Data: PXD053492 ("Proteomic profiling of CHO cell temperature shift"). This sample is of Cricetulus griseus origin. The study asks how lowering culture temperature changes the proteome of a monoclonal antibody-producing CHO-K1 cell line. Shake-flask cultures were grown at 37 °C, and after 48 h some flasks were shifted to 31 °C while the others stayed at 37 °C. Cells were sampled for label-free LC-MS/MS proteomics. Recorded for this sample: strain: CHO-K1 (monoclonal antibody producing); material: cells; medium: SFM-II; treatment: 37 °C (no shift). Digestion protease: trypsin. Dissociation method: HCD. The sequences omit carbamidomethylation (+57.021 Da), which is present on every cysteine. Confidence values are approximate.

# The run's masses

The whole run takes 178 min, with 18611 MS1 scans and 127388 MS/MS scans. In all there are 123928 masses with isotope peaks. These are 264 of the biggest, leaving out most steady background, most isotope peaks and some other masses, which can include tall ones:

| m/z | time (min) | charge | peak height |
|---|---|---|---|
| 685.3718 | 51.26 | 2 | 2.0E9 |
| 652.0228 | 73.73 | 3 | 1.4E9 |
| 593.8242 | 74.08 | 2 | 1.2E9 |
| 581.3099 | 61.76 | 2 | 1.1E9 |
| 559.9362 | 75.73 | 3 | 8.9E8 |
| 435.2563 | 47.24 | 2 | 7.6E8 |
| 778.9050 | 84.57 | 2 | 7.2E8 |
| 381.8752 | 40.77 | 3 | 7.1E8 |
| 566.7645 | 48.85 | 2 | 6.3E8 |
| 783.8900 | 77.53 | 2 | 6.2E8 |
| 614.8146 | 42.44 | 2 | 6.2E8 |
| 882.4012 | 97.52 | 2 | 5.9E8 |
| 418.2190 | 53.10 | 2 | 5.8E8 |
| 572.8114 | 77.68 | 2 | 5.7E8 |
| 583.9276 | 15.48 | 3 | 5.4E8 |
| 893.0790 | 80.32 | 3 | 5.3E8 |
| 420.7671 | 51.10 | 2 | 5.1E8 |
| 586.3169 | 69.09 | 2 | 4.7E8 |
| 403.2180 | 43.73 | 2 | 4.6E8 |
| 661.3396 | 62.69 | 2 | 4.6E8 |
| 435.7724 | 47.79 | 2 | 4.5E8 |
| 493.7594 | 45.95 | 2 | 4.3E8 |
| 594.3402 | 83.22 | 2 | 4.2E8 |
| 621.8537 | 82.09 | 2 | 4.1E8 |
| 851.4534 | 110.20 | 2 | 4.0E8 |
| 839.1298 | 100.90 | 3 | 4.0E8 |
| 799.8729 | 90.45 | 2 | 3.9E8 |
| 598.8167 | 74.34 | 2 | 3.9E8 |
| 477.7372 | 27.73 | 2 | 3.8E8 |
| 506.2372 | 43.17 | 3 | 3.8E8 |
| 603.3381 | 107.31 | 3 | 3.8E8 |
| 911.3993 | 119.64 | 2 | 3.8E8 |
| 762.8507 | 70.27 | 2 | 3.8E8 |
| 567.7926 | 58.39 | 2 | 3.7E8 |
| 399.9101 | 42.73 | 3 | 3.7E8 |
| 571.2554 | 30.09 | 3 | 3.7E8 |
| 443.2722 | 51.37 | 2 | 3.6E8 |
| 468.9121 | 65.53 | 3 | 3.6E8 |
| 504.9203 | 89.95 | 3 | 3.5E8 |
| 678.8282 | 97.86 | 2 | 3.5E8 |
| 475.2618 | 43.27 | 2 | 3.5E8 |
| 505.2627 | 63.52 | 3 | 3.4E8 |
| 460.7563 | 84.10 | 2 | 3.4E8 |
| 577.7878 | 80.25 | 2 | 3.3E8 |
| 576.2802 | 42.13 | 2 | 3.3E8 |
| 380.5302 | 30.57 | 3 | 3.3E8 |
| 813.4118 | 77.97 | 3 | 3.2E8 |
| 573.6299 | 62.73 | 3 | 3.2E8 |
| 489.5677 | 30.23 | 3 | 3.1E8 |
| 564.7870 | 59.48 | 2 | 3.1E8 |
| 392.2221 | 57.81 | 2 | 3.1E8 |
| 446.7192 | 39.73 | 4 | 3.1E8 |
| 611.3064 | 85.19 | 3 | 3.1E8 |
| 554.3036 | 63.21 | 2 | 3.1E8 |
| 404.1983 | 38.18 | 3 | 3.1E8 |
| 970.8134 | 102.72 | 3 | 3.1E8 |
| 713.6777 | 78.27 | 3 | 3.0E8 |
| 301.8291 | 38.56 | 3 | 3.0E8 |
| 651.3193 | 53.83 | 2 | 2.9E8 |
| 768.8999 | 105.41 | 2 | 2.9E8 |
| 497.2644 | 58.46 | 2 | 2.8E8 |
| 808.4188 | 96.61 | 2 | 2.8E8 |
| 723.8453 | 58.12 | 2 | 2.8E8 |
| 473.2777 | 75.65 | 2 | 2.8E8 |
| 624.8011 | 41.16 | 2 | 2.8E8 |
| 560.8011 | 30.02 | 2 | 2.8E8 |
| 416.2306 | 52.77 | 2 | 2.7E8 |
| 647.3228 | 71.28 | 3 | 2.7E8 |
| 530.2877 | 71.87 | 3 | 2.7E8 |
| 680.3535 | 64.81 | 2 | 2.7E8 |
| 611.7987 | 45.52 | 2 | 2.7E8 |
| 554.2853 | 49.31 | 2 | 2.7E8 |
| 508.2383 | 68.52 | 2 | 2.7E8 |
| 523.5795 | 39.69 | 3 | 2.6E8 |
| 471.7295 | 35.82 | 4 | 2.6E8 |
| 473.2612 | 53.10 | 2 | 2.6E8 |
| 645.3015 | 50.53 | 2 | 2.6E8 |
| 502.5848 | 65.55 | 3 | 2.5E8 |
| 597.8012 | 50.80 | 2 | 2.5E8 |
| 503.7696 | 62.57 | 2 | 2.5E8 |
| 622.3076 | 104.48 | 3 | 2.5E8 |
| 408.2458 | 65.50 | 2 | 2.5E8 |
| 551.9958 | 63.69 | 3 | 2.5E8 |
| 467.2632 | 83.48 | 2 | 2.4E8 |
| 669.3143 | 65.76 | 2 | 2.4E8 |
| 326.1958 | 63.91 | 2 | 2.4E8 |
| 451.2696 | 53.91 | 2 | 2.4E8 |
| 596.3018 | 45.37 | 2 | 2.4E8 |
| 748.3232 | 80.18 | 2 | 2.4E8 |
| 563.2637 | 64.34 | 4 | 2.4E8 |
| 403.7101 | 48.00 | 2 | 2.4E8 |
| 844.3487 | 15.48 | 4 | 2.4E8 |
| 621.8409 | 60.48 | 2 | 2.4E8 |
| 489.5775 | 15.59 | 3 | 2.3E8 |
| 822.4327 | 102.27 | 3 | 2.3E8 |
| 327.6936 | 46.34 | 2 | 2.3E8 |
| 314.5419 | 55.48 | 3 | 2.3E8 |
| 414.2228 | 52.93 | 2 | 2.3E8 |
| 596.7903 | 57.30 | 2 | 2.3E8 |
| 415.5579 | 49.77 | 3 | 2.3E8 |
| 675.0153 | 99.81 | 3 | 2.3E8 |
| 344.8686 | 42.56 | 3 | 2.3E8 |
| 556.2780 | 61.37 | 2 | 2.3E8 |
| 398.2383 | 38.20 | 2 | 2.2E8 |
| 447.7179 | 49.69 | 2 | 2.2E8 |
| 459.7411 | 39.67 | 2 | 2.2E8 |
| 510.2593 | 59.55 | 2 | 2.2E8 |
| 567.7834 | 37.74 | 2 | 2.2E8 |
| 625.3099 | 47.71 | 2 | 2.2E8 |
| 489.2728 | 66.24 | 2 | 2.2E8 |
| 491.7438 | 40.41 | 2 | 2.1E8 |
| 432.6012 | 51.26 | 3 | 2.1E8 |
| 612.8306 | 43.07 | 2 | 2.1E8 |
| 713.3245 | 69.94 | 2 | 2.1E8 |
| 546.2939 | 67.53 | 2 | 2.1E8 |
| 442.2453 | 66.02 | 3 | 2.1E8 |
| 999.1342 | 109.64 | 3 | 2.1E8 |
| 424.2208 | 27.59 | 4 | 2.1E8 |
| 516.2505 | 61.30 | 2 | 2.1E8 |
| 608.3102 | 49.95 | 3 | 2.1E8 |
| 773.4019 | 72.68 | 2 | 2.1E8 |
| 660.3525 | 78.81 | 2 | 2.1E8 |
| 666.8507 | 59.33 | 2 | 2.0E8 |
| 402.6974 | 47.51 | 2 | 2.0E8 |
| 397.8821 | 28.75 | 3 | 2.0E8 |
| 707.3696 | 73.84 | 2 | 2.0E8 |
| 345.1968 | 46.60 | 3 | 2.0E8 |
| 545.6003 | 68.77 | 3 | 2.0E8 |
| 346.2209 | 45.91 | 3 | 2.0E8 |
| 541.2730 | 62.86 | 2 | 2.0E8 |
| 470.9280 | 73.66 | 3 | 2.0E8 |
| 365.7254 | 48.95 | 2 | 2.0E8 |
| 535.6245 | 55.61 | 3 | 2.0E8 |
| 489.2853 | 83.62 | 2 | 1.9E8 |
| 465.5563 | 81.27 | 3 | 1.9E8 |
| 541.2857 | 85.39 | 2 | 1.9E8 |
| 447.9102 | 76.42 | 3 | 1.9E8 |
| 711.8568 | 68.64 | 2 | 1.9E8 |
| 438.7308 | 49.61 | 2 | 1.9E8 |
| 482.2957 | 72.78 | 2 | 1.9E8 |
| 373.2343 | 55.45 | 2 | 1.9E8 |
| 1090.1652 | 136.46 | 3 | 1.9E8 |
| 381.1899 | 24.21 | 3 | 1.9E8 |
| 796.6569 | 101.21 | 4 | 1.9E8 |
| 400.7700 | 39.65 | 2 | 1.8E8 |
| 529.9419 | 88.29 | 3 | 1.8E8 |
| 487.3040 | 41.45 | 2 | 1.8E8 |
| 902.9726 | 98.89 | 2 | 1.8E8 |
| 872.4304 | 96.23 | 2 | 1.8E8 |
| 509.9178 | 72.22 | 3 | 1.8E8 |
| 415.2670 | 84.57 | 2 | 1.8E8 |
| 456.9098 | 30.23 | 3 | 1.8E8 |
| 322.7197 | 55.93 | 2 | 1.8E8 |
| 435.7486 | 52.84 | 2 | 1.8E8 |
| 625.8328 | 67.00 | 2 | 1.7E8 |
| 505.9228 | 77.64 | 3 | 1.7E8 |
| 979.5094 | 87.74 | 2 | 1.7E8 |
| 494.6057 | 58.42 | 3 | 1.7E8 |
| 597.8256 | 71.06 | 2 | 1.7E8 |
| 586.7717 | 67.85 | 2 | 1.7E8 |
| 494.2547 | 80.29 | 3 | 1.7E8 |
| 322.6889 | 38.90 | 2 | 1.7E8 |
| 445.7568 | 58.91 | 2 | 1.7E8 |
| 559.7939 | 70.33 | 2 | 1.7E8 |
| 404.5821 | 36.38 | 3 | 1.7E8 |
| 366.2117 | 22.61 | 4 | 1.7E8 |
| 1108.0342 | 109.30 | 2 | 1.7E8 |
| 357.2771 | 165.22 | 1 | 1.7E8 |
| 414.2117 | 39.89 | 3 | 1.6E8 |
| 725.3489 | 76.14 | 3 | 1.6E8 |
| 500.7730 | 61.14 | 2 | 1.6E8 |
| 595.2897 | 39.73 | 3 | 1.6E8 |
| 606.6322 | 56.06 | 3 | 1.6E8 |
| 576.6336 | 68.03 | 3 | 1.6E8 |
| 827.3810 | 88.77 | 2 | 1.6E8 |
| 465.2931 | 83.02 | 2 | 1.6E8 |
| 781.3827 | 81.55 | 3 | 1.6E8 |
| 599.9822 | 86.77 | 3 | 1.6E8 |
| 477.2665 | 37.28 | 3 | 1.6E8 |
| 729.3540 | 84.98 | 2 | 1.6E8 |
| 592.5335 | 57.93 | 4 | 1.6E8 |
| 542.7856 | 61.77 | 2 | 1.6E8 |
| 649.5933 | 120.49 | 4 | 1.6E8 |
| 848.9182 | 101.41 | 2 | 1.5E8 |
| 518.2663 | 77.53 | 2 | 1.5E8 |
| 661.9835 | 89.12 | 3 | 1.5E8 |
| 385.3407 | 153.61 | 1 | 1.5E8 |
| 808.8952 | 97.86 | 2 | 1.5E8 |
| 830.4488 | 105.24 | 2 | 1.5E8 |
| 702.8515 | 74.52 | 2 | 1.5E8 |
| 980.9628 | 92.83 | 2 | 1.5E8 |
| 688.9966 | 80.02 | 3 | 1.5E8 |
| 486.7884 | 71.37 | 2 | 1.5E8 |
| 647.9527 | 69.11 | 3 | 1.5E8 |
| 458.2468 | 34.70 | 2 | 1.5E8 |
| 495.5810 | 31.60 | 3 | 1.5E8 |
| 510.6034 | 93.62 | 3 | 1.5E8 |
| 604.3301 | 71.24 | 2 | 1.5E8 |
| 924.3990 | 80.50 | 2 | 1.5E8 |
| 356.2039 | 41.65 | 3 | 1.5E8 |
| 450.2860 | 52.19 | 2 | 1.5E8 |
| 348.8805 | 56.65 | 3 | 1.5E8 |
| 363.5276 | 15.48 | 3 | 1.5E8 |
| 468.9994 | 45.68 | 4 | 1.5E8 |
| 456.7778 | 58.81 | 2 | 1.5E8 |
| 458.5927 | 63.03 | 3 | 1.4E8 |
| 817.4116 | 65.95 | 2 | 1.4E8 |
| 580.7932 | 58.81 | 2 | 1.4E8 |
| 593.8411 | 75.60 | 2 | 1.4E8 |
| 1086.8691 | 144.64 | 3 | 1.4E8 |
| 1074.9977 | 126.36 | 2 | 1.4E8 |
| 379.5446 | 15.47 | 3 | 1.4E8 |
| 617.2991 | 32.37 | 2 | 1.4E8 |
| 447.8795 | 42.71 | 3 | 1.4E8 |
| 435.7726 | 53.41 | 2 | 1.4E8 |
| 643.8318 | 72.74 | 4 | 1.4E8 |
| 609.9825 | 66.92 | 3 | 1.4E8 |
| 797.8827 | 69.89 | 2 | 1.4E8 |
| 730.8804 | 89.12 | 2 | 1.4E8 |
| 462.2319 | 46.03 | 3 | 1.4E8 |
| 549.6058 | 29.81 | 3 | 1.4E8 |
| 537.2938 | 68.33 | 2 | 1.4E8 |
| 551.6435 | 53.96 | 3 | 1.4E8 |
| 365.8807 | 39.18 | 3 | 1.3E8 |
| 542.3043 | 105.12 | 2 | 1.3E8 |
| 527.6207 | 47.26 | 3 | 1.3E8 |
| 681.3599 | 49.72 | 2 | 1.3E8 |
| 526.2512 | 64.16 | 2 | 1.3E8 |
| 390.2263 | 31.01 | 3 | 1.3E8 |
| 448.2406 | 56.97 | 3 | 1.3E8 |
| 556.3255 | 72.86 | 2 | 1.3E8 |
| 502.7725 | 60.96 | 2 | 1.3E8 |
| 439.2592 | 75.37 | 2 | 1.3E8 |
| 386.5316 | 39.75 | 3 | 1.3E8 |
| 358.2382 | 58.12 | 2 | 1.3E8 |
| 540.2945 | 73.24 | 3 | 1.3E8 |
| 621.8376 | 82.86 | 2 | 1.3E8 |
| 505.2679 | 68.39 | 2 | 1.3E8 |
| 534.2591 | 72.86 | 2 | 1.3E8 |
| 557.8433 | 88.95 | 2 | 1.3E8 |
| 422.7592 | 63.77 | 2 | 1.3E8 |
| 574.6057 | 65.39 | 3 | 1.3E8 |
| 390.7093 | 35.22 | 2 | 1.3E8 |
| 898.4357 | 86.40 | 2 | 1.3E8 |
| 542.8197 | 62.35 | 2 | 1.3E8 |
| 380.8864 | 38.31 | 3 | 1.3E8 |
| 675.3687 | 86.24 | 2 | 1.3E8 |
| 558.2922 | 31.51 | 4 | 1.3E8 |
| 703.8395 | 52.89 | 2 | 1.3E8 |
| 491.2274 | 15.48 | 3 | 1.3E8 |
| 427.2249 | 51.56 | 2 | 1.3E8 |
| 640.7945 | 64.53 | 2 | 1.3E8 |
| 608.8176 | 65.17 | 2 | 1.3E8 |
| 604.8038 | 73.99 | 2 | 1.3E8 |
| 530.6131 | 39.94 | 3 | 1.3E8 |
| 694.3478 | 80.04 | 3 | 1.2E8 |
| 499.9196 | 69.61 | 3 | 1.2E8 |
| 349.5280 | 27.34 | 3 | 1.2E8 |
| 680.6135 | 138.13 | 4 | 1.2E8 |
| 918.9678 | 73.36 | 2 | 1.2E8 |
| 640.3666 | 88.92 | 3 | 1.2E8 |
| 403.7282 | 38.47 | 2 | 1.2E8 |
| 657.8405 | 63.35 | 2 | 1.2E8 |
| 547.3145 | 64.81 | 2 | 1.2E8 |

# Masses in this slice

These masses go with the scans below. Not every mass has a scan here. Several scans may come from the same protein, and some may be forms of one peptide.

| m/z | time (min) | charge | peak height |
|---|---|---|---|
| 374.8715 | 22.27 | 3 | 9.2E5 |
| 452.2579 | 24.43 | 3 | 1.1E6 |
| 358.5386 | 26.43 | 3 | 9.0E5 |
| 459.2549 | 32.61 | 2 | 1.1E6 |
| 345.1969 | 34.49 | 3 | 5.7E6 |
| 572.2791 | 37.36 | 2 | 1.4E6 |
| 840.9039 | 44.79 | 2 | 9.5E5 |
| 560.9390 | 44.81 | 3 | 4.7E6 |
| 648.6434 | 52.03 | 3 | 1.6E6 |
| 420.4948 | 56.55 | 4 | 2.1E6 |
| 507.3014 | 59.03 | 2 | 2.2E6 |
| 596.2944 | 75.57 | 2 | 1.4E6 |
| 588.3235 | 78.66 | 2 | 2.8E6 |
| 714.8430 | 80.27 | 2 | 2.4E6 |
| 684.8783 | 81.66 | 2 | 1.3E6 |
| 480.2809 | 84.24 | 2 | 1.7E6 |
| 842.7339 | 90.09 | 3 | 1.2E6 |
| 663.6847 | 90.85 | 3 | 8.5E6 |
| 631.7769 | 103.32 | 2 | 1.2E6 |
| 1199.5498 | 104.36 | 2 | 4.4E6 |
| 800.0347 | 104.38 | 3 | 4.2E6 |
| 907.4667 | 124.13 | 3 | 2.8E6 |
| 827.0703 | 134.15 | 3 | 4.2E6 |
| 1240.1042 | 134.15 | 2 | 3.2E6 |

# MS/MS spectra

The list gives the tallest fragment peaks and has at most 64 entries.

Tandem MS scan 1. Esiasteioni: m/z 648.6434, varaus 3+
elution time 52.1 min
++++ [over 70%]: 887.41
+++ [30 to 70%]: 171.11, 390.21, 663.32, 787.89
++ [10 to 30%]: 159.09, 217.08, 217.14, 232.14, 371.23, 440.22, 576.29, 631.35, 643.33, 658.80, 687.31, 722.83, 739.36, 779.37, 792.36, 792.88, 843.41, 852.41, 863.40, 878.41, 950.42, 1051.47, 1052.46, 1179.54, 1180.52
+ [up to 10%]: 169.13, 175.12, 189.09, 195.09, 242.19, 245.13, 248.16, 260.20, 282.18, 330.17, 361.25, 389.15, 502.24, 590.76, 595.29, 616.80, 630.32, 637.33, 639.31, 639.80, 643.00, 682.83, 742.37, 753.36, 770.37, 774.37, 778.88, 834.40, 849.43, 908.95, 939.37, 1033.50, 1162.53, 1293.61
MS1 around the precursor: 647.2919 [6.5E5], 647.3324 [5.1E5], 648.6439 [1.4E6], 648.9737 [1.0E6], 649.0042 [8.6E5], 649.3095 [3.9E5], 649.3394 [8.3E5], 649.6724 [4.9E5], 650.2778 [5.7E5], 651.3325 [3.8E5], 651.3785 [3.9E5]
Potential peptides:
1. EKEHLQNQMKCLEEK (confidence 0.90)
Marked peaks:
779.37 y(12)(2+)
1179.54 y(9)
440.22 b(7)(2+)
770.37 b(12)(2+)
637.33 b(5)

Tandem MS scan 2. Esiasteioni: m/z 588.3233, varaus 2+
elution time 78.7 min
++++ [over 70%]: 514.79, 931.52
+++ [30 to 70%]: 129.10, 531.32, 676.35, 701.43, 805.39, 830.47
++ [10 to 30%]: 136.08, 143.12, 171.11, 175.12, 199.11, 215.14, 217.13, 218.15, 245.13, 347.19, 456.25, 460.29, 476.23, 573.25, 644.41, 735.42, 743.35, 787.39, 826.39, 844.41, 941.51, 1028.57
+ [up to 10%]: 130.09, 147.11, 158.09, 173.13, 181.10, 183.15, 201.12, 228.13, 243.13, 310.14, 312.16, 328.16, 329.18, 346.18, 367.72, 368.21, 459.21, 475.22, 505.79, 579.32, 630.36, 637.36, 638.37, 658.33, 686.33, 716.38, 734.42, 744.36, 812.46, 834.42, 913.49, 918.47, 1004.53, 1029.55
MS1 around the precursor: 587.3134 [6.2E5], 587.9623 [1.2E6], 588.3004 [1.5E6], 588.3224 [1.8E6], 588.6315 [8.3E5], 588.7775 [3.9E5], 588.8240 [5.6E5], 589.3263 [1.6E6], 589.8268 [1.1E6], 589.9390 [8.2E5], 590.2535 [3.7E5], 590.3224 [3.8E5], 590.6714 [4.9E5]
Potential peptides:
1. FPTEGLASVVR (confidence 0.99)
Marked peaks:
514.79 y(10)(2+)
931.52 y(9)
701.43 y(7)
830.47 y(8)
531.32 y(5)
217.13 a(2)
245.13 b(2)
171.11 int(GL)
199.11 int(PT)
175.12 y(1)
1028.57 y(10)
460.29 y(4)
644.41 y(6)
143.12 int(GL-CO)
329.18 int(GLAS)
579.32 parent-H2O(2+)
346.18 b(3)
505.79 y(10)-H2O(2+)
181.10 int(PT-H2O)
475.22 b(4)
158.09 y(1)-NH3
812.46 y(8)-H2O
Another precursor seems to contribute: KVDDDLGTIESLEEAK, charge 3, m/z 587.96; its peaks: y(1) 147.11, y(2) 218.15, y(3) 347.19, y(4) 476.23, b(5) 573.25, y(6) 676.35, b(6) 686.33, y(7) 805.39, b(8) 844.41, y(8) 918.47

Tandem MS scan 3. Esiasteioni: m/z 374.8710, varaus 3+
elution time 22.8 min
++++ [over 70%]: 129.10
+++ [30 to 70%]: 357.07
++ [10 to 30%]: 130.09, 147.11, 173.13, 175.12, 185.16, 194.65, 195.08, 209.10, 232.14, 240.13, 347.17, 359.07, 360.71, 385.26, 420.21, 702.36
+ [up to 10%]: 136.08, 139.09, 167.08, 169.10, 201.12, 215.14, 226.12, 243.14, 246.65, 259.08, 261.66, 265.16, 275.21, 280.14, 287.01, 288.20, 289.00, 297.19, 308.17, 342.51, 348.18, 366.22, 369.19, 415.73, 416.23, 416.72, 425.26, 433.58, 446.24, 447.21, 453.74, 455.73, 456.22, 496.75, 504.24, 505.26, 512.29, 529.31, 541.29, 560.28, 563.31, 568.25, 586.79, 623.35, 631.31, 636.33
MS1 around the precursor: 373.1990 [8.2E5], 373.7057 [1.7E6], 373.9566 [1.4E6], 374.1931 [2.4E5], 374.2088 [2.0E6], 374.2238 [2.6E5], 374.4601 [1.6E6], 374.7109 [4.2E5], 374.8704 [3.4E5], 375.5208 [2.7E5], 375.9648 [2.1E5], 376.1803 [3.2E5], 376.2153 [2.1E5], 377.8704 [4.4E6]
Potential peptides:
1. IVAHAANVDGR (confidence 0.99)
Marked peaks:
175.12 y(1)
232.14 y(2)
702.36 y(7)
420.21 y(8)(2+)
185.16 a(2)
347.17 y(3)
505.26 y(10)(2+)
631.31 y(6)
308.17 int(VAH)
455.73 y(9)(2+)
446.24 y(4)
369.19 parent-NH3(3+)
560.28 y(5)
246.65 b(5)(2+)
447.21 y(9)-NH3(2+)
280.14 int(AHA)
496.75 y(10)-NH3(2+)

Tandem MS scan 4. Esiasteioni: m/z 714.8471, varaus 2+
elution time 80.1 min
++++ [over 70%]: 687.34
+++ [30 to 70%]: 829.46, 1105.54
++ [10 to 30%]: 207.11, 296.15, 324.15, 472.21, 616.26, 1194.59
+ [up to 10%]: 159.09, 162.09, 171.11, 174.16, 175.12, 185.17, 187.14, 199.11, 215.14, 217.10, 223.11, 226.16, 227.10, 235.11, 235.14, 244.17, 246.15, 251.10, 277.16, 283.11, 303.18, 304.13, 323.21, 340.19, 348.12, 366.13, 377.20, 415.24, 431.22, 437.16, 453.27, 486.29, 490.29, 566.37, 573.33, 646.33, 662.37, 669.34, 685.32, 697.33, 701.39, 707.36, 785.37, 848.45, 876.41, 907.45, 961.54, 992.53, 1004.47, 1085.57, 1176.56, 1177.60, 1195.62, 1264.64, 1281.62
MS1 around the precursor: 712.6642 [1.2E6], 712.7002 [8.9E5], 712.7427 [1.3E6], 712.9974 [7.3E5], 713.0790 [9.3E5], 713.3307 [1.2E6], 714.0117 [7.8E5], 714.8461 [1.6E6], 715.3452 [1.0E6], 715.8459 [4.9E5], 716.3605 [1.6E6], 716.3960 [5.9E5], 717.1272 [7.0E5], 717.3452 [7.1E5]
Potential peptides:
1. FSSDYPLEITEK (confidence 0.99)
Marked peaks:
829.46 y(7)
207.11 a(2)
1194.59 y(10)
992.53 y(8)
235.11 b(2)
340.19 int(PLE)
437.16 b(4)
415.24 y(7)(2+)
1281.62 y(11)
377.20 y(3)
490.29 y(4)
348.12 int(SDY-H2O)
1176.56 y(10)-H2O
217.10 b(2)-H2O
453.27 int(PLEI)
304.13 b(3)-H2O
366.13 int(SDY)

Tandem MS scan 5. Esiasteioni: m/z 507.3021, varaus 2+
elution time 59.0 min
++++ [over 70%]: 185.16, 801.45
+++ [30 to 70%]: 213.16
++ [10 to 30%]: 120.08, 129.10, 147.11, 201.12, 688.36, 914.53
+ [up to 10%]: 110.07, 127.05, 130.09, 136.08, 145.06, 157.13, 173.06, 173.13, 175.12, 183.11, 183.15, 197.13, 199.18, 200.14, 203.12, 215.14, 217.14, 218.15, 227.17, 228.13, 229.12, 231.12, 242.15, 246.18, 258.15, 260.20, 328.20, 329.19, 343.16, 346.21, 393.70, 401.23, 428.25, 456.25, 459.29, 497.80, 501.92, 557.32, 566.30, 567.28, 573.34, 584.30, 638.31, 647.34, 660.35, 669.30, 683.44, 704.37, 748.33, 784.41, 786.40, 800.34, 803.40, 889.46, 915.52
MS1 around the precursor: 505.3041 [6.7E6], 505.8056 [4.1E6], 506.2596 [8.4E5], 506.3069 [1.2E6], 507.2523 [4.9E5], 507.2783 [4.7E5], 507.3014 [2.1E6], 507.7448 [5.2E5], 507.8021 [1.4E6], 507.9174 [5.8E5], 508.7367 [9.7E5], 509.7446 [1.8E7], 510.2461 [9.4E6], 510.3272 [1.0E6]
Potential peptides:
1. VILDNLQAK (confidence 0.99)
Marked peaks:
185.16 a(2)
801.45 y(7)
213.16 b(2)
688.36 y(6)
129.10 y(1)-H2O
147.11 y(1)
201.12 y(2)-NH3
914.53 y(8)
346.21 y(3)
573.34 y(5)
343.16 int(LDN)
199.18 int(IL-CO)
456.25 int(ILDN)
229.12 int(LD)
130.09 y(1)-NH3
401.23 y(7)(2+)
329.19 y(3)-NH3
328.20 y(3)-H2O
218.15 y(2)
459.29 y(4)
200.14 y(2)-H2O
227.17 int(IL)
242.15 int(LQ)
228.13 int(NL)

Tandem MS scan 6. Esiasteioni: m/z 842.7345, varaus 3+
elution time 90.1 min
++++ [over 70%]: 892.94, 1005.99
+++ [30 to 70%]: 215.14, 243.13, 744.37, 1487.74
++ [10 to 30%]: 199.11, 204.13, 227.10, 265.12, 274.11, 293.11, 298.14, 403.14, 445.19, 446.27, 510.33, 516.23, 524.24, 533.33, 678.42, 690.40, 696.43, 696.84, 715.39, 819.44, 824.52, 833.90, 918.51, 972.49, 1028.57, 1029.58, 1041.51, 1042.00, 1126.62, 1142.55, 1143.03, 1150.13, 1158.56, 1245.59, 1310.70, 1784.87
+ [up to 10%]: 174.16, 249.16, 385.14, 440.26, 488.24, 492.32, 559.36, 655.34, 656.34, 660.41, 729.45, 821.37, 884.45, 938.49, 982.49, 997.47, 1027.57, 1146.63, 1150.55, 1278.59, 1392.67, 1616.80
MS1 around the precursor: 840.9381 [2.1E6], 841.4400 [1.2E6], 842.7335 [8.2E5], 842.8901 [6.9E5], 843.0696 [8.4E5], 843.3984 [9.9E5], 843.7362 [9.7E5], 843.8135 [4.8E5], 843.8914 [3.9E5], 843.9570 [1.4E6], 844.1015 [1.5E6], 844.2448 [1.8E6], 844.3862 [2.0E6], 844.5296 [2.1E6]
Potential peptides:
1. IESDAPEPAEPEDDLDIMLGNKK (confidence 0.99)
Marked peaks:
892.94 y(16)(2+)
1005.99 y(18)(2+)
1487.74 y(13)
243.13 b(2)
744.37 y(13)(2+)
215.14 a(2)
298.14 int(APE)
227.10 int(PE)
524.24 int(PEPAE)
403.14 int(ESDA)
1041.51 y(19)(2+)
1784.87 y(16)
274.11 int(SDA)
446.27 y(4)
1142.55 y(21)(2+)
199.11 int(PE-CO)
690.40 y(6)
918.51 y(8)
516.23 b(5)
445.19 b(4)
821.37 b(8)-H2O
1616.80 y(14)
997.47 y(18)-NH3(2+)
488.24 a(5)
1146.63 y(10)
559.36 y(5)

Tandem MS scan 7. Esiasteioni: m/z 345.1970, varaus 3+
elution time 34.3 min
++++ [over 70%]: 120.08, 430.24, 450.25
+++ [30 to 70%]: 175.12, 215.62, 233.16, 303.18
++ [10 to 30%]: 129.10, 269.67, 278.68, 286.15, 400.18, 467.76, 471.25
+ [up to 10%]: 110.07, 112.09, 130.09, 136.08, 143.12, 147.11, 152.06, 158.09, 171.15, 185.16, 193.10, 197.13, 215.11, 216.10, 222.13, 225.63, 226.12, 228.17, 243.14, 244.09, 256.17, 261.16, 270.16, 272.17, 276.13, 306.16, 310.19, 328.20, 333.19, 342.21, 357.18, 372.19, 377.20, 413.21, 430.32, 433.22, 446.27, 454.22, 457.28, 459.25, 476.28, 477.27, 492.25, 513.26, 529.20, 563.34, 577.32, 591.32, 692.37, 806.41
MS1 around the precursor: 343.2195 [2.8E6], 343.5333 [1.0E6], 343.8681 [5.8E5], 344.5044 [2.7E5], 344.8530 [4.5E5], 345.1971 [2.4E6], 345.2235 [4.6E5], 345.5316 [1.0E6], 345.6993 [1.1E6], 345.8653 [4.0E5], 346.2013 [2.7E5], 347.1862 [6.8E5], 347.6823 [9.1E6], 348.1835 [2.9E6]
Potential peptides:
1. VKNELFQR (confidence 0.99)
Marked peaks:
430.24 b(7)(2+)
120.08 imm F
450.25 y(3)
175.12 y(1)
233.16 int(LF-CO)
303.18 y(2)
286.15 y(2)-NH3
467.76 y(7)(2+)
471.25 b(4)
261.16 int(LF)
158.09 y(1)-NH3
806.41 y(6)
225.63 y(3)(2+)
433.22 y(3)-NH3
244.09 int(NE)
459.25 y(7)-NH3(2+)
563.34 y(4)
228.17 b(2)
342.21 b(3)
276.13 int(FQ)
216.10 int(NE-CO)
692.37 y(5)
372.19 int(KNE)
243.14 int(KN)
357.18 int(NEL)
112.09 imm R-NH3
454.22 b(4)-NH3

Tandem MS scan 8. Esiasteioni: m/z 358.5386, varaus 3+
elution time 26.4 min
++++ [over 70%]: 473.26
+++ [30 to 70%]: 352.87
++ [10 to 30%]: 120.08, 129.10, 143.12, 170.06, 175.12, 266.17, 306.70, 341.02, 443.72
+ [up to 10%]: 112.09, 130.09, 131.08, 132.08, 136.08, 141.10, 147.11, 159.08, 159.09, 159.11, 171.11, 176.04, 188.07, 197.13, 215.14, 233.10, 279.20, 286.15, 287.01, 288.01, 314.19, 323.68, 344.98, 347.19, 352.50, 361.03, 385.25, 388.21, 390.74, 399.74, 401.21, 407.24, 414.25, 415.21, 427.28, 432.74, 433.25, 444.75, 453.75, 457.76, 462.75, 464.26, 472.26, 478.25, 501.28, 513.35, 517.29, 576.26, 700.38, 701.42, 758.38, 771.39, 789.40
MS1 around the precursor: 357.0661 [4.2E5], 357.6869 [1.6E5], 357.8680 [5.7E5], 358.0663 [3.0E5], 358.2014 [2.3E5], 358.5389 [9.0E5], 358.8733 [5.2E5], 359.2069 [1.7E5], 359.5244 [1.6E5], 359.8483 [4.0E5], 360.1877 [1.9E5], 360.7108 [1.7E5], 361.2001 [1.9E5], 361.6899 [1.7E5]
Potential peptides:
1. KGIEDSLRR (confidence 0.99)
Marked peaks:
473.26 y(8)(2+)
352.87 parent-NH3(3+)
266.17 y(4)(2+)
175.12 y(1)
143.12 int(GI-CO)
444.75 y(7)(2+)
323.68 y(5)(2+)
388.21 y(6)(2+)
171.11 int(GI)
464.26 y(8)-H2O(2+)
112.09 imm R-NH3
427.28 y(3)-NH3
141.10 b(3)-H2O(2+)
314.19 y(2)-NH3

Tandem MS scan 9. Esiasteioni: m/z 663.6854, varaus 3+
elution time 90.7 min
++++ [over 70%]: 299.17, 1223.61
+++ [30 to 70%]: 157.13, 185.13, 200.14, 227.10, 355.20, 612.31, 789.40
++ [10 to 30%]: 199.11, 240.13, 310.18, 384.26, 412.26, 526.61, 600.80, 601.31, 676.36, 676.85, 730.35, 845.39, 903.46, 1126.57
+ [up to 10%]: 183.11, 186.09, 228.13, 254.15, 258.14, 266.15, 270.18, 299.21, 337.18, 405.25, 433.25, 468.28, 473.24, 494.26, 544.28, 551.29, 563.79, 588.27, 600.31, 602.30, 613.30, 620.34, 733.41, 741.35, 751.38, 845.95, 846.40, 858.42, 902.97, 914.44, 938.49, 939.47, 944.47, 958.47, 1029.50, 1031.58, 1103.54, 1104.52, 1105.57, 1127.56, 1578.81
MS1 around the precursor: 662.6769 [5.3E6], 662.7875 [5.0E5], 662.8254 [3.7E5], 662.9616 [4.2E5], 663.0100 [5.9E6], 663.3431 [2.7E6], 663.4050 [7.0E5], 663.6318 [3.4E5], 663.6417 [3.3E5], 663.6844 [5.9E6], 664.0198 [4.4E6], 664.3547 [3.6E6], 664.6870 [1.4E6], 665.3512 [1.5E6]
Potential peptides:
1. LANLPEKPPAIDWAYYK (confidence 0.99)
Marked peaks:
1223.61 y(10)
299.17 b(3)
789.40 y(13)(2+)
355.20 int(PEK)
227.10 int(PE)
612.31 y(10)(2+)
185.13 b(2)
157.13 a(2)
200.14 int(NL-CO)
1126.57 y(9)
676.85 y(11)(2+) 13C
199.11 int(PE-CO)
730.35 y(5)
676.36 y(11)(2+)
310.18 y(2)
845.39 y(6)
240.13 int(EK-H2O)
384.26 a(4)
412.26 b(4)
938.49 y(16)(2+)
473.24 y(3)
186.09 int(AN)
845.95 y(14)(2+)
1029.50 y(8)
902.97 y(15)(2+)
228.13 int(NL)
958.47 y(7)
494.26 int(PPAID)
266.15 int(PPA)
544.28 y(4)
620.34 b(6)-H2O
468.28 int(LPEK)
1031.58 b(10)
258.14 int(EK)
563.79 y(9)(2+)

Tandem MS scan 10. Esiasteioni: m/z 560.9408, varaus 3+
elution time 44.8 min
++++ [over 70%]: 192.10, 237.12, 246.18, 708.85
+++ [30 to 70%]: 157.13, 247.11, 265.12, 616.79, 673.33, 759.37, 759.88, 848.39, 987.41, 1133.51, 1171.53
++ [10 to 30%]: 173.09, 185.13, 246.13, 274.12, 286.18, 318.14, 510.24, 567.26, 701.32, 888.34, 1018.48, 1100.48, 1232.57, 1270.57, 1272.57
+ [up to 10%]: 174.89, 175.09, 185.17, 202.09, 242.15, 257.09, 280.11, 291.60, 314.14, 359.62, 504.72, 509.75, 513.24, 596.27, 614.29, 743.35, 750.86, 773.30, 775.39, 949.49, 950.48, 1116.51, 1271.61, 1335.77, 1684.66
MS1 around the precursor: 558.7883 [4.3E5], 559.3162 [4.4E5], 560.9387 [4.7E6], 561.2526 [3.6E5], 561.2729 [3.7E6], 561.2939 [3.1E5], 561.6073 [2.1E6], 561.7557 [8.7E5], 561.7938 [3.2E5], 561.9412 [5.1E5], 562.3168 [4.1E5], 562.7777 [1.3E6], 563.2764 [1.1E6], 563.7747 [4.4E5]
Potential peptides:
1. YTALVDNEEREDVK (confidence 0.99)
Marked peaks:
708.85 y(12)(2+)
246.18 y(2)
237.12 a(2)
616.79 y(10)(2+)
759.88 y(13)(2+) 13C
247.11 b(2)-H2O
759.37 y(13)(2+)
673.33 y(11)(2+)
1133.51 y(9)
265.12 b(2)
157.13 int(AL-CO)
318.14 b(3)-H2O
567.26 y(9)(2+)
185.13 int(AL)
1018.48 y(8)
173.09 int(TA)
1232.57 y(10)
286.18 int(TAL)
750.86 y(13)-NH3(2+)
509.75 y(8)(2+)
775.39 y(6)

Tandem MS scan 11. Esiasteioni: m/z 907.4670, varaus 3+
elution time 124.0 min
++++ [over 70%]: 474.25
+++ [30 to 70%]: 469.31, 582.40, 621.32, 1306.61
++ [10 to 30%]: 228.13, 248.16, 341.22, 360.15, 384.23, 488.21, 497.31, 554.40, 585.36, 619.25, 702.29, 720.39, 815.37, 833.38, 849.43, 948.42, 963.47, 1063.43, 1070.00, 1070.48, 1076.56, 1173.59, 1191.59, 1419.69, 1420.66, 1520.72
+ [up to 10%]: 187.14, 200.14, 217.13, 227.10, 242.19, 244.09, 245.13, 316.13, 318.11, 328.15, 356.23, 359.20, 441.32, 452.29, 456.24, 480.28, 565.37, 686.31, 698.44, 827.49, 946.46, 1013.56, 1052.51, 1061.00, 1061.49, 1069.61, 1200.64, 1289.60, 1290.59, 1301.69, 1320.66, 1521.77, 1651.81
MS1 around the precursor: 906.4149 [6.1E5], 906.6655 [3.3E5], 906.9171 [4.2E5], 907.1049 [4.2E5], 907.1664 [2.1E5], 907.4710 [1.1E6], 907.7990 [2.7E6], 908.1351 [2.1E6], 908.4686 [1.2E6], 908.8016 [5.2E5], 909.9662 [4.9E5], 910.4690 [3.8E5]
Potential peptides:
1. IKNIIPFDQMTIDDLNEVFPETK (confidence 0.99)
Marked peaks:
474.25 y(4)
582.40 b(5)
621.32 y(5)
1306.61 y(11)
469.31 b(4)
963.47 y(8)
1419.69 y(12)
248.16 y(2)
619.25 int(PFDQM)
554.40 a(5)
488.21 int(PFDQ)
341.22 int(NII)
1070.00 y(18)(2+)
1191.59 y(10)
849.43 y(7)
228.13 int(NI)
720.39 y(6)
1076.56 y(9)
360.15 int(PFD)
200.14 int(NI-CO)
1069.61 b(9)
356.23 b(3)
242.19 b(2)
452.29 b(4)-NH3
244.09 int(DQ)
1289.60 y(11)-NH3
1200.64 b(10)
565.37 b(5)-NH3
441.32 a(4)
217.13 int(PF-CO)
328.15 int(PET)
245.13 int(PF)
456.24 y(4)-H2O
1301.69 b(11)
946.46 y(8)-NH3
1061.49 y(18)-NH3(2+)
227.10 int(PE)
359.20 y(3)-H2O
1061.00 y(18)-H2O(2+)
Another precursor seems to contribute: WELQDDKEQNLFCWEIPVEIK, charge 3, m/z 907.11; its peaks: b(2) 316.13, y(5) 585.36, y(6) 698.44, y(7) 827.49, y(9) 1173.59, y(10) 1320.66

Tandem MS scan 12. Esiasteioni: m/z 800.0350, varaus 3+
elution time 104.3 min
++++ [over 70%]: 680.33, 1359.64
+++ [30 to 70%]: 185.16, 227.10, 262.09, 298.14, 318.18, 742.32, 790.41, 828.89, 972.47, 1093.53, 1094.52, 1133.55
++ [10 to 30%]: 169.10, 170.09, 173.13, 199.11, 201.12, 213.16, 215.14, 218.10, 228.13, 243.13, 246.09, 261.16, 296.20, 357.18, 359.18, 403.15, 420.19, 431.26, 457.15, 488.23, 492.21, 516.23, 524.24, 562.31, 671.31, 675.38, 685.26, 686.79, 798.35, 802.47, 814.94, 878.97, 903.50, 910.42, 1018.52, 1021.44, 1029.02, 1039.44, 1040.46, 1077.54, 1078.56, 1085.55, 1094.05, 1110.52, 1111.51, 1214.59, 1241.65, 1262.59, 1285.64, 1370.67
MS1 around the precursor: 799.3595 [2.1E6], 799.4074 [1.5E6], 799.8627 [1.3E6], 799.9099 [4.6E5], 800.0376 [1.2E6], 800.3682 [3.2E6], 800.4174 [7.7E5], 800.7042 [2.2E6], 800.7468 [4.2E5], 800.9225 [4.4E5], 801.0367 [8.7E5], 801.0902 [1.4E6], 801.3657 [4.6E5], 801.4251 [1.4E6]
Relative to scan 6, the neutral mass is about 128.10 Da lighter. The peaks in common include scan 6's b(2) and b(5). Shifted by that mass: that scan's y(4) to 318.18 (y(3) here), y(5) to 431.26 (y(4) here), y(6) to 562.31 (y(5) here), y(8) to 790.41 (y(7) here), y(10) to 1018.52 (y(9) here).
Potential peptides:
1. IESDAPEPAEPEDDLDIMLGNK (confidence 0.99)
Marked peaks:
680.33 y(12)(2+)
1359.64 y(12)
298.14 int(APE)
742.32 b(7)
227.10 int(PE)
828.89 y(15)(2+)
790.41 y(7)
318.18 y(3)
1133.55 y(10)
562.31 y(5)
524.24 int(PEPAE)
516.23 b(5)
169.10 int(AP)
243.13 b(2)
403.15 int(ESDA)
215.14 a(2)
1262.59 y(11)
910.42 b(9)
903.50 y(8)
199.11 int(PE-CO)
431.26 y(4)
1018.52 y(9)
675.38 y(6)
457.15 int(PEDD)
1021.44 b(10)-H2O
671.31 y(12)-H2O(2+)
261.16 y(2)

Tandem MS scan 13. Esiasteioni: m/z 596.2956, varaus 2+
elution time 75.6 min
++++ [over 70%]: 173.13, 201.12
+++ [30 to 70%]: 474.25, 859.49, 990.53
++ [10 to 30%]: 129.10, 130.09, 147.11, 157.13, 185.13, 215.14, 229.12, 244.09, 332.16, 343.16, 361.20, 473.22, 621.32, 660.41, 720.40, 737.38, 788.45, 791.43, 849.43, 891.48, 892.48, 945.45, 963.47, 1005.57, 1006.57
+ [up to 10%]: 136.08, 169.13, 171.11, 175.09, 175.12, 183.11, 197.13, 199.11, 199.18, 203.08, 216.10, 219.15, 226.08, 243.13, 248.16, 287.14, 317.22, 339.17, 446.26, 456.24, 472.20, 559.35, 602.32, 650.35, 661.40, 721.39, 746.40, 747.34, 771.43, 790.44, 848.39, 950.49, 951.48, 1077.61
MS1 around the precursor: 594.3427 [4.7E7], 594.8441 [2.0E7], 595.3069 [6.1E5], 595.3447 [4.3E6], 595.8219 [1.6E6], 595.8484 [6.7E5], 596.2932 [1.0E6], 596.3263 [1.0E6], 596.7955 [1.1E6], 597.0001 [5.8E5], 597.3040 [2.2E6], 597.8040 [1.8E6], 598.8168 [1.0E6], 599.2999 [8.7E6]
Against scan 11, the neutral mass is about 1528.80 Da lighter. Shared peaks include scan 11's y(2), y(4), y(5), y(6), y(7) and y(8).
Potential peptides:
1. DLNEVFPETK (confidence 0.99)
Marked peaks:
201.12 a(2)
474.25 y(4)
621.32 y(5)
147.11 y(1)
129.10 y(1)-H2O
720.40 y(6)
963.47 y(8)
849.43 y(7)
130.09 y(1)-NH3
343.16 b(3)
229.12 b(2)
248.16 y(2)
456.24 y(4)-H2O
472.20 b(4)

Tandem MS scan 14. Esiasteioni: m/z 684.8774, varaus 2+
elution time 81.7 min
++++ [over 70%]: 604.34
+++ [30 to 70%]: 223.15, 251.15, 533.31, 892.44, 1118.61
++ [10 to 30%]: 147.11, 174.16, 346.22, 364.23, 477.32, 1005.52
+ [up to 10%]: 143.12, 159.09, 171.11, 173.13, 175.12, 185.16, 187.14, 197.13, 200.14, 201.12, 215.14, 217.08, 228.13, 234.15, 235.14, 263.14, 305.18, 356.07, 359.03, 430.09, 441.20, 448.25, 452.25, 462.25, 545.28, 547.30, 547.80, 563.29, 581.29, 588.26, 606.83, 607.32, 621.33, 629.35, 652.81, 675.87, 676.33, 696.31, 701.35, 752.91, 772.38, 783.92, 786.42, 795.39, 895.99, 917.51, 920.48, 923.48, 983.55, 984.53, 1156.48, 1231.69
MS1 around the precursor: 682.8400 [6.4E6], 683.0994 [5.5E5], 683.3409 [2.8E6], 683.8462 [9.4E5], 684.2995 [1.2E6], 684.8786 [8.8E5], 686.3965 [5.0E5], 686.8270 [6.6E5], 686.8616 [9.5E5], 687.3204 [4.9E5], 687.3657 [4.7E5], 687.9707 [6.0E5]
Potential peptides:
1. HLILPVDEFASK (confidence 0.99)
Marked peaks:
251.15 b(2)
892.44 y(8)
223.15 a(2)
1118.61 y(10)
364.23 b(3)
1005.52 y(9)
346.22 b(3)-H2O
477.32 b(4)
147.11 y(1)
1231.69 y(11)
234.15 y(2)
917.51 b(8)
452.25 y(4)
581.29 y(5)
305.18 y(3)
563.29 y(5)-H2O
197.13 int(PV)
441.20 int(PVDE)
675.87 parent-H2O(2+)
795.39 y(7)
588.26 int(PVDEF)

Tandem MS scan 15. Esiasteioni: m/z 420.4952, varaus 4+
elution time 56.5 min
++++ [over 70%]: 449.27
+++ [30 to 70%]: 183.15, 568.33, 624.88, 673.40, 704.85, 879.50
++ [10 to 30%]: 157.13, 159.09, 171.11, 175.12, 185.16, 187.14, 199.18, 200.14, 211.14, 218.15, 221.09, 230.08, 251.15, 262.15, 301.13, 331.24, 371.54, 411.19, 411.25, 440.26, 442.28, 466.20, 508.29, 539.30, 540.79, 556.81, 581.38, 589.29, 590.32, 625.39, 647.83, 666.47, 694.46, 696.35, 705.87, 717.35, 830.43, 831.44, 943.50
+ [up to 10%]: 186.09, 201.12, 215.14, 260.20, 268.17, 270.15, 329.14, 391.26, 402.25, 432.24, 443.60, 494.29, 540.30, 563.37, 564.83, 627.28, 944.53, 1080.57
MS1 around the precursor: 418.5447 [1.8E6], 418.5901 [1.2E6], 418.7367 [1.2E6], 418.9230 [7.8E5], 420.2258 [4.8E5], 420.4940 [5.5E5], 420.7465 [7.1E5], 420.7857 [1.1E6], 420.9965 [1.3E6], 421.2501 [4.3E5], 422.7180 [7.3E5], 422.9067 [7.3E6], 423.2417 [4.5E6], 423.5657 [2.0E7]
Potential peptides:
1. YGIPIGAKPTNVHLAK (confidence 0.99)
Marked peaks:
449.27 b(9)(2+)
568.33 y(11)(2+)
879.50 y(8)
673.40 y(13)(2+)
624.88 y(12)(2+)
221.09 b(2)
556.81 b(11)(2+)
200.14 y(2)-H2O
440.26 y(8)(2+)
331.24 y(3)
218.15 y(2)
201.12 y(2)-NH3
268.17 int(GIP)
Another precursor seems to contribute: VAVNDVHLLQYNHR, charge 4, m/z 420.22; its peaks: b(2) 171.11, y(1) 175.12, y(4) 589.29, y(5) 717.35, y(6) 830.43, y(7) 943.50, y(8) 1080.57

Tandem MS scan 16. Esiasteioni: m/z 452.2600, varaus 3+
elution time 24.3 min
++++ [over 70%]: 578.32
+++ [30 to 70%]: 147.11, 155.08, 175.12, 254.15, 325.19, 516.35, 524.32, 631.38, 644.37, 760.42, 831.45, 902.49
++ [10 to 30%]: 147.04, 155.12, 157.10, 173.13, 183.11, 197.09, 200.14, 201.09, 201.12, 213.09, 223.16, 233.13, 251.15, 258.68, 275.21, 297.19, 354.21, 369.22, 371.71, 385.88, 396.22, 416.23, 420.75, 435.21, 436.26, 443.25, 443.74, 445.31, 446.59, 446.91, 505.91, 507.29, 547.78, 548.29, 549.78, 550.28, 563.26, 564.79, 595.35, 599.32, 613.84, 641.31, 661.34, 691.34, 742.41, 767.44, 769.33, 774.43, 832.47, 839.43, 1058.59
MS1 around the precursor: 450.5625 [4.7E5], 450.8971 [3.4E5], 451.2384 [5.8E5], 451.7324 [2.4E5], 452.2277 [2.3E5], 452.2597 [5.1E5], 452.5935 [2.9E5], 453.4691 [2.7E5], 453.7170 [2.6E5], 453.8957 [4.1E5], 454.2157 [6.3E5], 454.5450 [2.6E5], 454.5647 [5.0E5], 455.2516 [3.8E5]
Potential peptides:
1. KAPGVAAEDAGLKK (confidence 0.99)
Marked peaks:
578.32 y(12)(2+)
631.38 y(6)
831.45 y(8)
147.11 y(1)
760.42 y(7)
524.32 b(6)
902.49 y(9)
325.19 int(APGV)
516.35 y(5)
155.08 int(PG)
254.15 b(6)-NH3(2+)
385.88 y(12)(3+)
445.31 y(4)
595.35 b(7)
183.11 b(2)-NH3
446.59 parent-NH3(3+)
371.71 y(7)-H2O(2+)
258.68 y(5)(2+)
275.21 y(2)
396.22 int(PGVAA)
839.43 b(9)
613.84 y(13)(2+)
416.23 y(8)(2+)
507.29 b(6)-NH3
1058.59 y(11)
436.26 b(5)-NH3
200.14 b(2)
223.16 y(4)(2+)
297.19 b(3)
201.09 int(AE)
354.21 b(4)
157.10 int(GV)
742.41 y(7)-H2O

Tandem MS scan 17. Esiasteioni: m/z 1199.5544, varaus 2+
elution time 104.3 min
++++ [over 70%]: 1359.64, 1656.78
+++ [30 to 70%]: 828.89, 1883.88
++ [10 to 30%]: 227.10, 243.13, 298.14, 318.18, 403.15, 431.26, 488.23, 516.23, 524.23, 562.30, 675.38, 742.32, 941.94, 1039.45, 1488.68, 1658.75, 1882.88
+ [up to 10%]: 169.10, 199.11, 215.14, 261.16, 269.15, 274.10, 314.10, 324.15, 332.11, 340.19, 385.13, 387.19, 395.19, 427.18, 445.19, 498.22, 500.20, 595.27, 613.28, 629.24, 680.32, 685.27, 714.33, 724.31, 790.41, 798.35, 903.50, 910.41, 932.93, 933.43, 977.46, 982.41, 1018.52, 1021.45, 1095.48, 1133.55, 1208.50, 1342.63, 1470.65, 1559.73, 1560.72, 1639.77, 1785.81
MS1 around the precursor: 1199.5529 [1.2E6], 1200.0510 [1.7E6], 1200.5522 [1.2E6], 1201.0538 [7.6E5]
The same neutral mass as scan 12, at another charge and at about the same time. Recurring here: scan 12's y(6), y(7), y(8), y(9), y(10), y(12), y(12)(2+) and y(15)(2+).
Potential peptides:
1. IESDAPEPAEPEDDLDIMLGNK (confidence 0.99)
Marked peaks:
1359.64 y(12)
1656.78 y(15)
828.89 y(15)(2+)
1883.88 y(17) 13C
1882.88 y(17)
941.94 y(17)(2+)
298.14 int(APE)
227.10 int(PE)
524.23 int(PEPAE)
403.15 int(ESDA)
742.32 b(7)
562.30 y(5)
318.18 y(3)
516.23 b(5)
1488.68 y(13)
1039.45 b(10)
431.26 y(4)
675.38 y(6)
243.13 b(2)
488.23 a(5)
1018.52 y(9)
977.46 y(18)(2+)
274.10 int(SDA)
445.19 b(4)
395.19 int(APEP)
903.50 y(8)
790.41 y(7)
910.41 b(9)
933.43 y(17)-NH3(2+)
169.10 int(AP)
613.28 b(6)
1133.55 y(10)
595.27 b(6)-H2O
199.11 int(PE-CO)
724.31 b(7)-H2O
685.27 int(PEDDLD)
215.14 a(2)
332.11 int(ESD)
324.15 int(PEP)
427.18 b(4)-H2O
498.22 b(5)-H2O
1560.72 y(14) 13C
932.93 y(17)-H2O(2+)
1785.81 y(16)
1021.45 b(10)-H2O
261.16 y(2)
714.33 a(7)
314.10 int(ESD-H2O)
1559.73 y(14)
1342.63 y(12)-NH3
680.32 y(12)(2+)

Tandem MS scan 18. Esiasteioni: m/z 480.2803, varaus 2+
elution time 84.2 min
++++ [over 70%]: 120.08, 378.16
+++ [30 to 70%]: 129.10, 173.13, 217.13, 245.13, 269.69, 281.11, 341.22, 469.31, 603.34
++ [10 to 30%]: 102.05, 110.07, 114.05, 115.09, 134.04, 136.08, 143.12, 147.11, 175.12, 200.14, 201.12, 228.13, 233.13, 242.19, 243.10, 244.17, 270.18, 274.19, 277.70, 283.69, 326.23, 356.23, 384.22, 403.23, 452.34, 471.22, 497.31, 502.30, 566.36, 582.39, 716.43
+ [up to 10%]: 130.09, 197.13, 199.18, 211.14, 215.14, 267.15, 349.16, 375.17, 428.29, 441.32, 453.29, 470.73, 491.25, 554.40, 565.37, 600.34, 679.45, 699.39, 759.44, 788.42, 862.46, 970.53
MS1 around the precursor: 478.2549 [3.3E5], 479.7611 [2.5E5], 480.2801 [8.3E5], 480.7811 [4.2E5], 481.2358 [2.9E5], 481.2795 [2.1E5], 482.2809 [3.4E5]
Relative to scan 11, this peptide measures about 1760.83 Da lighter. The peaks in common include scan 11's b(2), b(3), b(4) and b(5).
Potential peptides:
1. IKNIIPFD (confidence 0.99)
Marked peaks:
378.16 y(3)
120.08 imm F
341.22 int(NII)
469.31 b(4)
281.11 y(2)
582.39 b(5)
134.04 y(1)
356.23 b(3)
242.19 b(2)
554.40 a(5)
679.45 b(6)
441.32 a(4)
491.25 y(4)
565.37 b(5)-NH3

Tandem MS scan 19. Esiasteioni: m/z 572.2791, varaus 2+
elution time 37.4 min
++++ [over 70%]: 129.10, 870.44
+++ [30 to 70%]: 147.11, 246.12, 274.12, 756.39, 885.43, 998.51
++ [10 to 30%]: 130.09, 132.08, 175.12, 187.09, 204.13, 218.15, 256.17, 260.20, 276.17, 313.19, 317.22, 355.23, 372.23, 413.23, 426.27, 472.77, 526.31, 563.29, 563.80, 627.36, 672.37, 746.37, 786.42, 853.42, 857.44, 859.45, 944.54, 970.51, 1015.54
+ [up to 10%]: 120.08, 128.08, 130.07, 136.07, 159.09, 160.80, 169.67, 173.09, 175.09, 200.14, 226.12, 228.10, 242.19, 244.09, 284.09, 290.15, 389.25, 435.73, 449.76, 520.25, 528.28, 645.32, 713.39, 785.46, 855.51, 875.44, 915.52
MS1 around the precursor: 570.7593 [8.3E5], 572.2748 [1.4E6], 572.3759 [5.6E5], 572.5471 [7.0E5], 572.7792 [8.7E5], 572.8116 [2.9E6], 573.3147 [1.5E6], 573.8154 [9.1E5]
Potential peptides:
1. SWNETLHTR (confidence 0.99)
Marked peaks:
870.44 y(7)
246.12 a(2)
756.39 y(6)
274.12 b(2)
627.36 y(5)
175.12 y(1)
563.29 parent-H2O(2+)
413.23 y(3)
526.31 y(4)
853.42 y(7)-NH3
276.17 y(2)
435.73 y(7)(2+)
159.09 imm W
520.25 y(8)-NH3(2+)

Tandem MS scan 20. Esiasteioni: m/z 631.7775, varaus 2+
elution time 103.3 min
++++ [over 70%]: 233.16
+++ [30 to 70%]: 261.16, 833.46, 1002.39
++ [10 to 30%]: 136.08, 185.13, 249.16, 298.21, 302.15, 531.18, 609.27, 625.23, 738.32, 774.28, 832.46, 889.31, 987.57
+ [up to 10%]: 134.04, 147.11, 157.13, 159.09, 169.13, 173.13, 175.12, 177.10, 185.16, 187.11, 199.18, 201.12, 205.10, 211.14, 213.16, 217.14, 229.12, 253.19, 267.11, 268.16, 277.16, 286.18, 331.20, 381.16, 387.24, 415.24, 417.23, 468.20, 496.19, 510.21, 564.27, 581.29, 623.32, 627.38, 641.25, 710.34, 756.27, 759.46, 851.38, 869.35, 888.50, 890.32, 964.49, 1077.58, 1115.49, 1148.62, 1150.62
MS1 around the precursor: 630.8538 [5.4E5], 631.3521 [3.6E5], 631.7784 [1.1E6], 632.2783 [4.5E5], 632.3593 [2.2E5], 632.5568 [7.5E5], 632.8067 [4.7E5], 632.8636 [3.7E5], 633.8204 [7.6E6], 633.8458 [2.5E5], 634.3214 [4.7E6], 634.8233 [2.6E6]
Potential peptides:
1. FILDGWHEMD (confidence 0.99)
Marked peaks:
233.16 a(2)
1002.39 y(8)
261.16 b(2)
889.31 y(7)
774.28 y(6)
531.18 y(4)
510.21 int(GWHE)
756.27 y(6)-H2O
159.09 imm W
1115.49 y(9)
381.16 int(GWH)
134.04 y(1)
496.19 int(DGWH)

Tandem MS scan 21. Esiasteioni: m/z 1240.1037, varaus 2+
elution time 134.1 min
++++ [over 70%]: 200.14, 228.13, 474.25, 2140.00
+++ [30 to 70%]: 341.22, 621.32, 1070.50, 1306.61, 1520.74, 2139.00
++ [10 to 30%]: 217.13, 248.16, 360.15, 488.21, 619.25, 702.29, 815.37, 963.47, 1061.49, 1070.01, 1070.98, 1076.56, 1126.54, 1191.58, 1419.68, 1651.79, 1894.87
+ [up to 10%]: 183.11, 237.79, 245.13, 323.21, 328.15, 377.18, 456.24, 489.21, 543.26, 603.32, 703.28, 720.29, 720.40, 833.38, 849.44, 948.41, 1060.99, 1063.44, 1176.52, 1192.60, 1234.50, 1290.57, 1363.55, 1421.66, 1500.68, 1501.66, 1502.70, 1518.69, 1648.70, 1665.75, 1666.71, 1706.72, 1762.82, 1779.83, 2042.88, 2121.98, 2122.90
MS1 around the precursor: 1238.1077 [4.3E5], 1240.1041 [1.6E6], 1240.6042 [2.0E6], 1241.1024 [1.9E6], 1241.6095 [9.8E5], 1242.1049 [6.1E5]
Compared with scan 11, the neutral mass is about 241.19 Da lighter. Shared peaks include scan 11's y(6), y(7), y(8), y(9), y(10), y(11), y(12) and y(18)(2+). Shifted by that mass: that scan's b(4) to 228.13 (b(2) here), b(5) to 341.22 (b(3) here).
Potential peptides:
1. NIIPFDQMTIDDLNEVFPETK (confidence 0.99)
Marked peaks:
228.13 b(2)
200.14 a(2)
474.25 y(4)
2140.00 y(18) 13C
2139.00 y(18)
621.32 y(5)
1306.61 y(11)
1520.74 y(13)
341.22 b(3)
1070.01 y(18)(2+)
360.15 int(PFD)
488.21 int(PFDQ)
1419.68 y(12)
248.16 y(2)
619.25 int(PFDQM)
1651.79 y(14)
1191.58 y(10)
1076.56 y(9)
217.13 int(PF-CO)
963.47 y(8)
1061.49 y(18)-NH3(2+)
1126.54 y(19)(2+)
1894.87 y(16)
1779.83 y(15)
2121.98 y(18)-NH3
245.13 int(PF)
849.44 y(7)
1762.82 y(15)-NH3
720.40 y(6)
328.15 int(PET)
603.32 y(5)-H2O
456.24 y(4)-H2O
1060.99 y(18)-H2O(2+)
323.21 b(3)-H2O

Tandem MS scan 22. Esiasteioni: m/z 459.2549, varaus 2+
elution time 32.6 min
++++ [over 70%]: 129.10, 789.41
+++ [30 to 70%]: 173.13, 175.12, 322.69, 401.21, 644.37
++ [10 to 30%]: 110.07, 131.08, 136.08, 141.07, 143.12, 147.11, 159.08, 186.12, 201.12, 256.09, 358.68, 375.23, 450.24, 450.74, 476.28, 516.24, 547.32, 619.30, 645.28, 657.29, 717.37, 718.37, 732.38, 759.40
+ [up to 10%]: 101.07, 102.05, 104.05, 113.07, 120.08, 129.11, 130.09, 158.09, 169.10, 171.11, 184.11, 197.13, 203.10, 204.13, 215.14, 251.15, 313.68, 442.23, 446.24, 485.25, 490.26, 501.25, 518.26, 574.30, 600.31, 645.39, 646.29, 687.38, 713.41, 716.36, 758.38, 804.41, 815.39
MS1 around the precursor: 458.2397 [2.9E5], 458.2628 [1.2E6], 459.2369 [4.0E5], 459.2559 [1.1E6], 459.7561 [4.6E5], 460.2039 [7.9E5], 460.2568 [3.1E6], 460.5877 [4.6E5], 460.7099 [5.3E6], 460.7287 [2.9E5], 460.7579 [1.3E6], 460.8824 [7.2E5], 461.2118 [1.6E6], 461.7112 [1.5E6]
Potential peptides:
1. KGIEDSLR (confidence 0.99)
Marked peaks:
789.41 y(7)
175.12 y(1)
450.74 parent-NH3(2+)
619.30 y(5)
375.23 y(3)
732.38 y(6)
186.12 b(2)
169.10 b(2)-NH3
102.05 imm E
490.26 y(4)
129.11 imm R
158.09 y(1)-NH3

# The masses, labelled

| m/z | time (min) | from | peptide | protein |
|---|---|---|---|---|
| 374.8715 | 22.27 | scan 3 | IVAHAANVDGR | Vwa8 |
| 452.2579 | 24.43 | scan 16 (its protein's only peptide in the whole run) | KAPGVAAEDAGLKK | Dcun1d5 (rests on one peptide) |
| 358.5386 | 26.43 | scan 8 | KGIEDSLRR | Hadh |
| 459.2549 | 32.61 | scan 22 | KGIEDSLR | Hadh |
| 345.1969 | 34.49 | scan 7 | VKNELFQR | Hadh |
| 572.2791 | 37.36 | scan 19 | SWNETLHTR | Atp5pd |
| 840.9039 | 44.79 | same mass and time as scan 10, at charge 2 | YTALVDNEEREDVK | Atp5pd |
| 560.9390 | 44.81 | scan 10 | YTALVDNEEREDVK | Atp5pd |
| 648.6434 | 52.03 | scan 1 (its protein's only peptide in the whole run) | EKEHLQNQMKCLEEK | Guanylate-binding protein 1-like isoform X2 (A0A9J7F5M5) (rests on one peptide) |
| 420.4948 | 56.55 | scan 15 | YGIPIGAKPTNVHLAK | Vwa8 |
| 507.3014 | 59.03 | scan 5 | VILDNLQAK | Vwa8 |
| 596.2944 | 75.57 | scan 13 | DLNEVFPETK | Atp5pd |
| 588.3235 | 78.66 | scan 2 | FPTEGLASVVR | Vwa8 |
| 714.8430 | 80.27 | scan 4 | FSSDYPLEITEK | Nudt19 |
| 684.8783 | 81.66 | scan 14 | HLILPVDEFASK | Vwa8 |
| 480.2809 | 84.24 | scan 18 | IKNIIPFD | Atp5pd |
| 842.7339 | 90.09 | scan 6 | IESDAPEPAEPEDDLDIMLGNKK | Eif2s2 |
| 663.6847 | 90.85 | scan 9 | LANLPEKPPAIDWAYYK | Atp5pd |
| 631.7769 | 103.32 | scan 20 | FILDGWHEMD | Hadh |
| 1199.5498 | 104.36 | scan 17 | IESDAPEPAEPEDDLDIMLGNK | Eif2s2 |
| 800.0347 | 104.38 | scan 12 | IESDAPEPAEPEDDLDIMLGNK | Eif2s2 |
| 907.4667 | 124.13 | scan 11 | IKNIIPFDQMTIDDLNEVFPETK | Atp5pd |
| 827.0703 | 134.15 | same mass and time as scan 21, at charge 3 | NIIPFDQMTIDDLNEVFPETK | Atp5pd |
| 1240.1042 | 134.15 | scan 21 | NIIPFDQMTIDDLNEVFPETK | Atp5pd |

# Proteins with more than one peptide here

- Scans 2, 3, 5, 14 and 15: 5 peptides of von Willebrand factor A domain-containing protein 8 (Vwa8, G3HGT4). These scans cover residues 876-886, 989-999, 1022-1037, 1203-1214 and 1656-1664 of its 1905 residues.
- Scans 6, 12 and 17: 2 peptides of Eukaryotic translation initiation factor 2 subunit 2 (Eif2s2, A0A8C2QCM5). These scans cover residues 105-127 of its 335 residues.
- Scans 7, 8, 20 and 22: 4 peptides of Hydroxyacyl-coenzyme A dehydrogenase, mitochondrial (Hadh, A0A9J7F9H9). These scans cover residues 68-76, 126-133 and 272-281 of its 314 residues.
- Scans 9, 10, 11, 13, 18, 19 and 21: 7 peptides of ATP synthase peripheral stalk subunit d, mitochondrial (Atp5pd, G3GTF9). These scans cover residues 33-58, 86-99 and 122-144 of its 161 residues.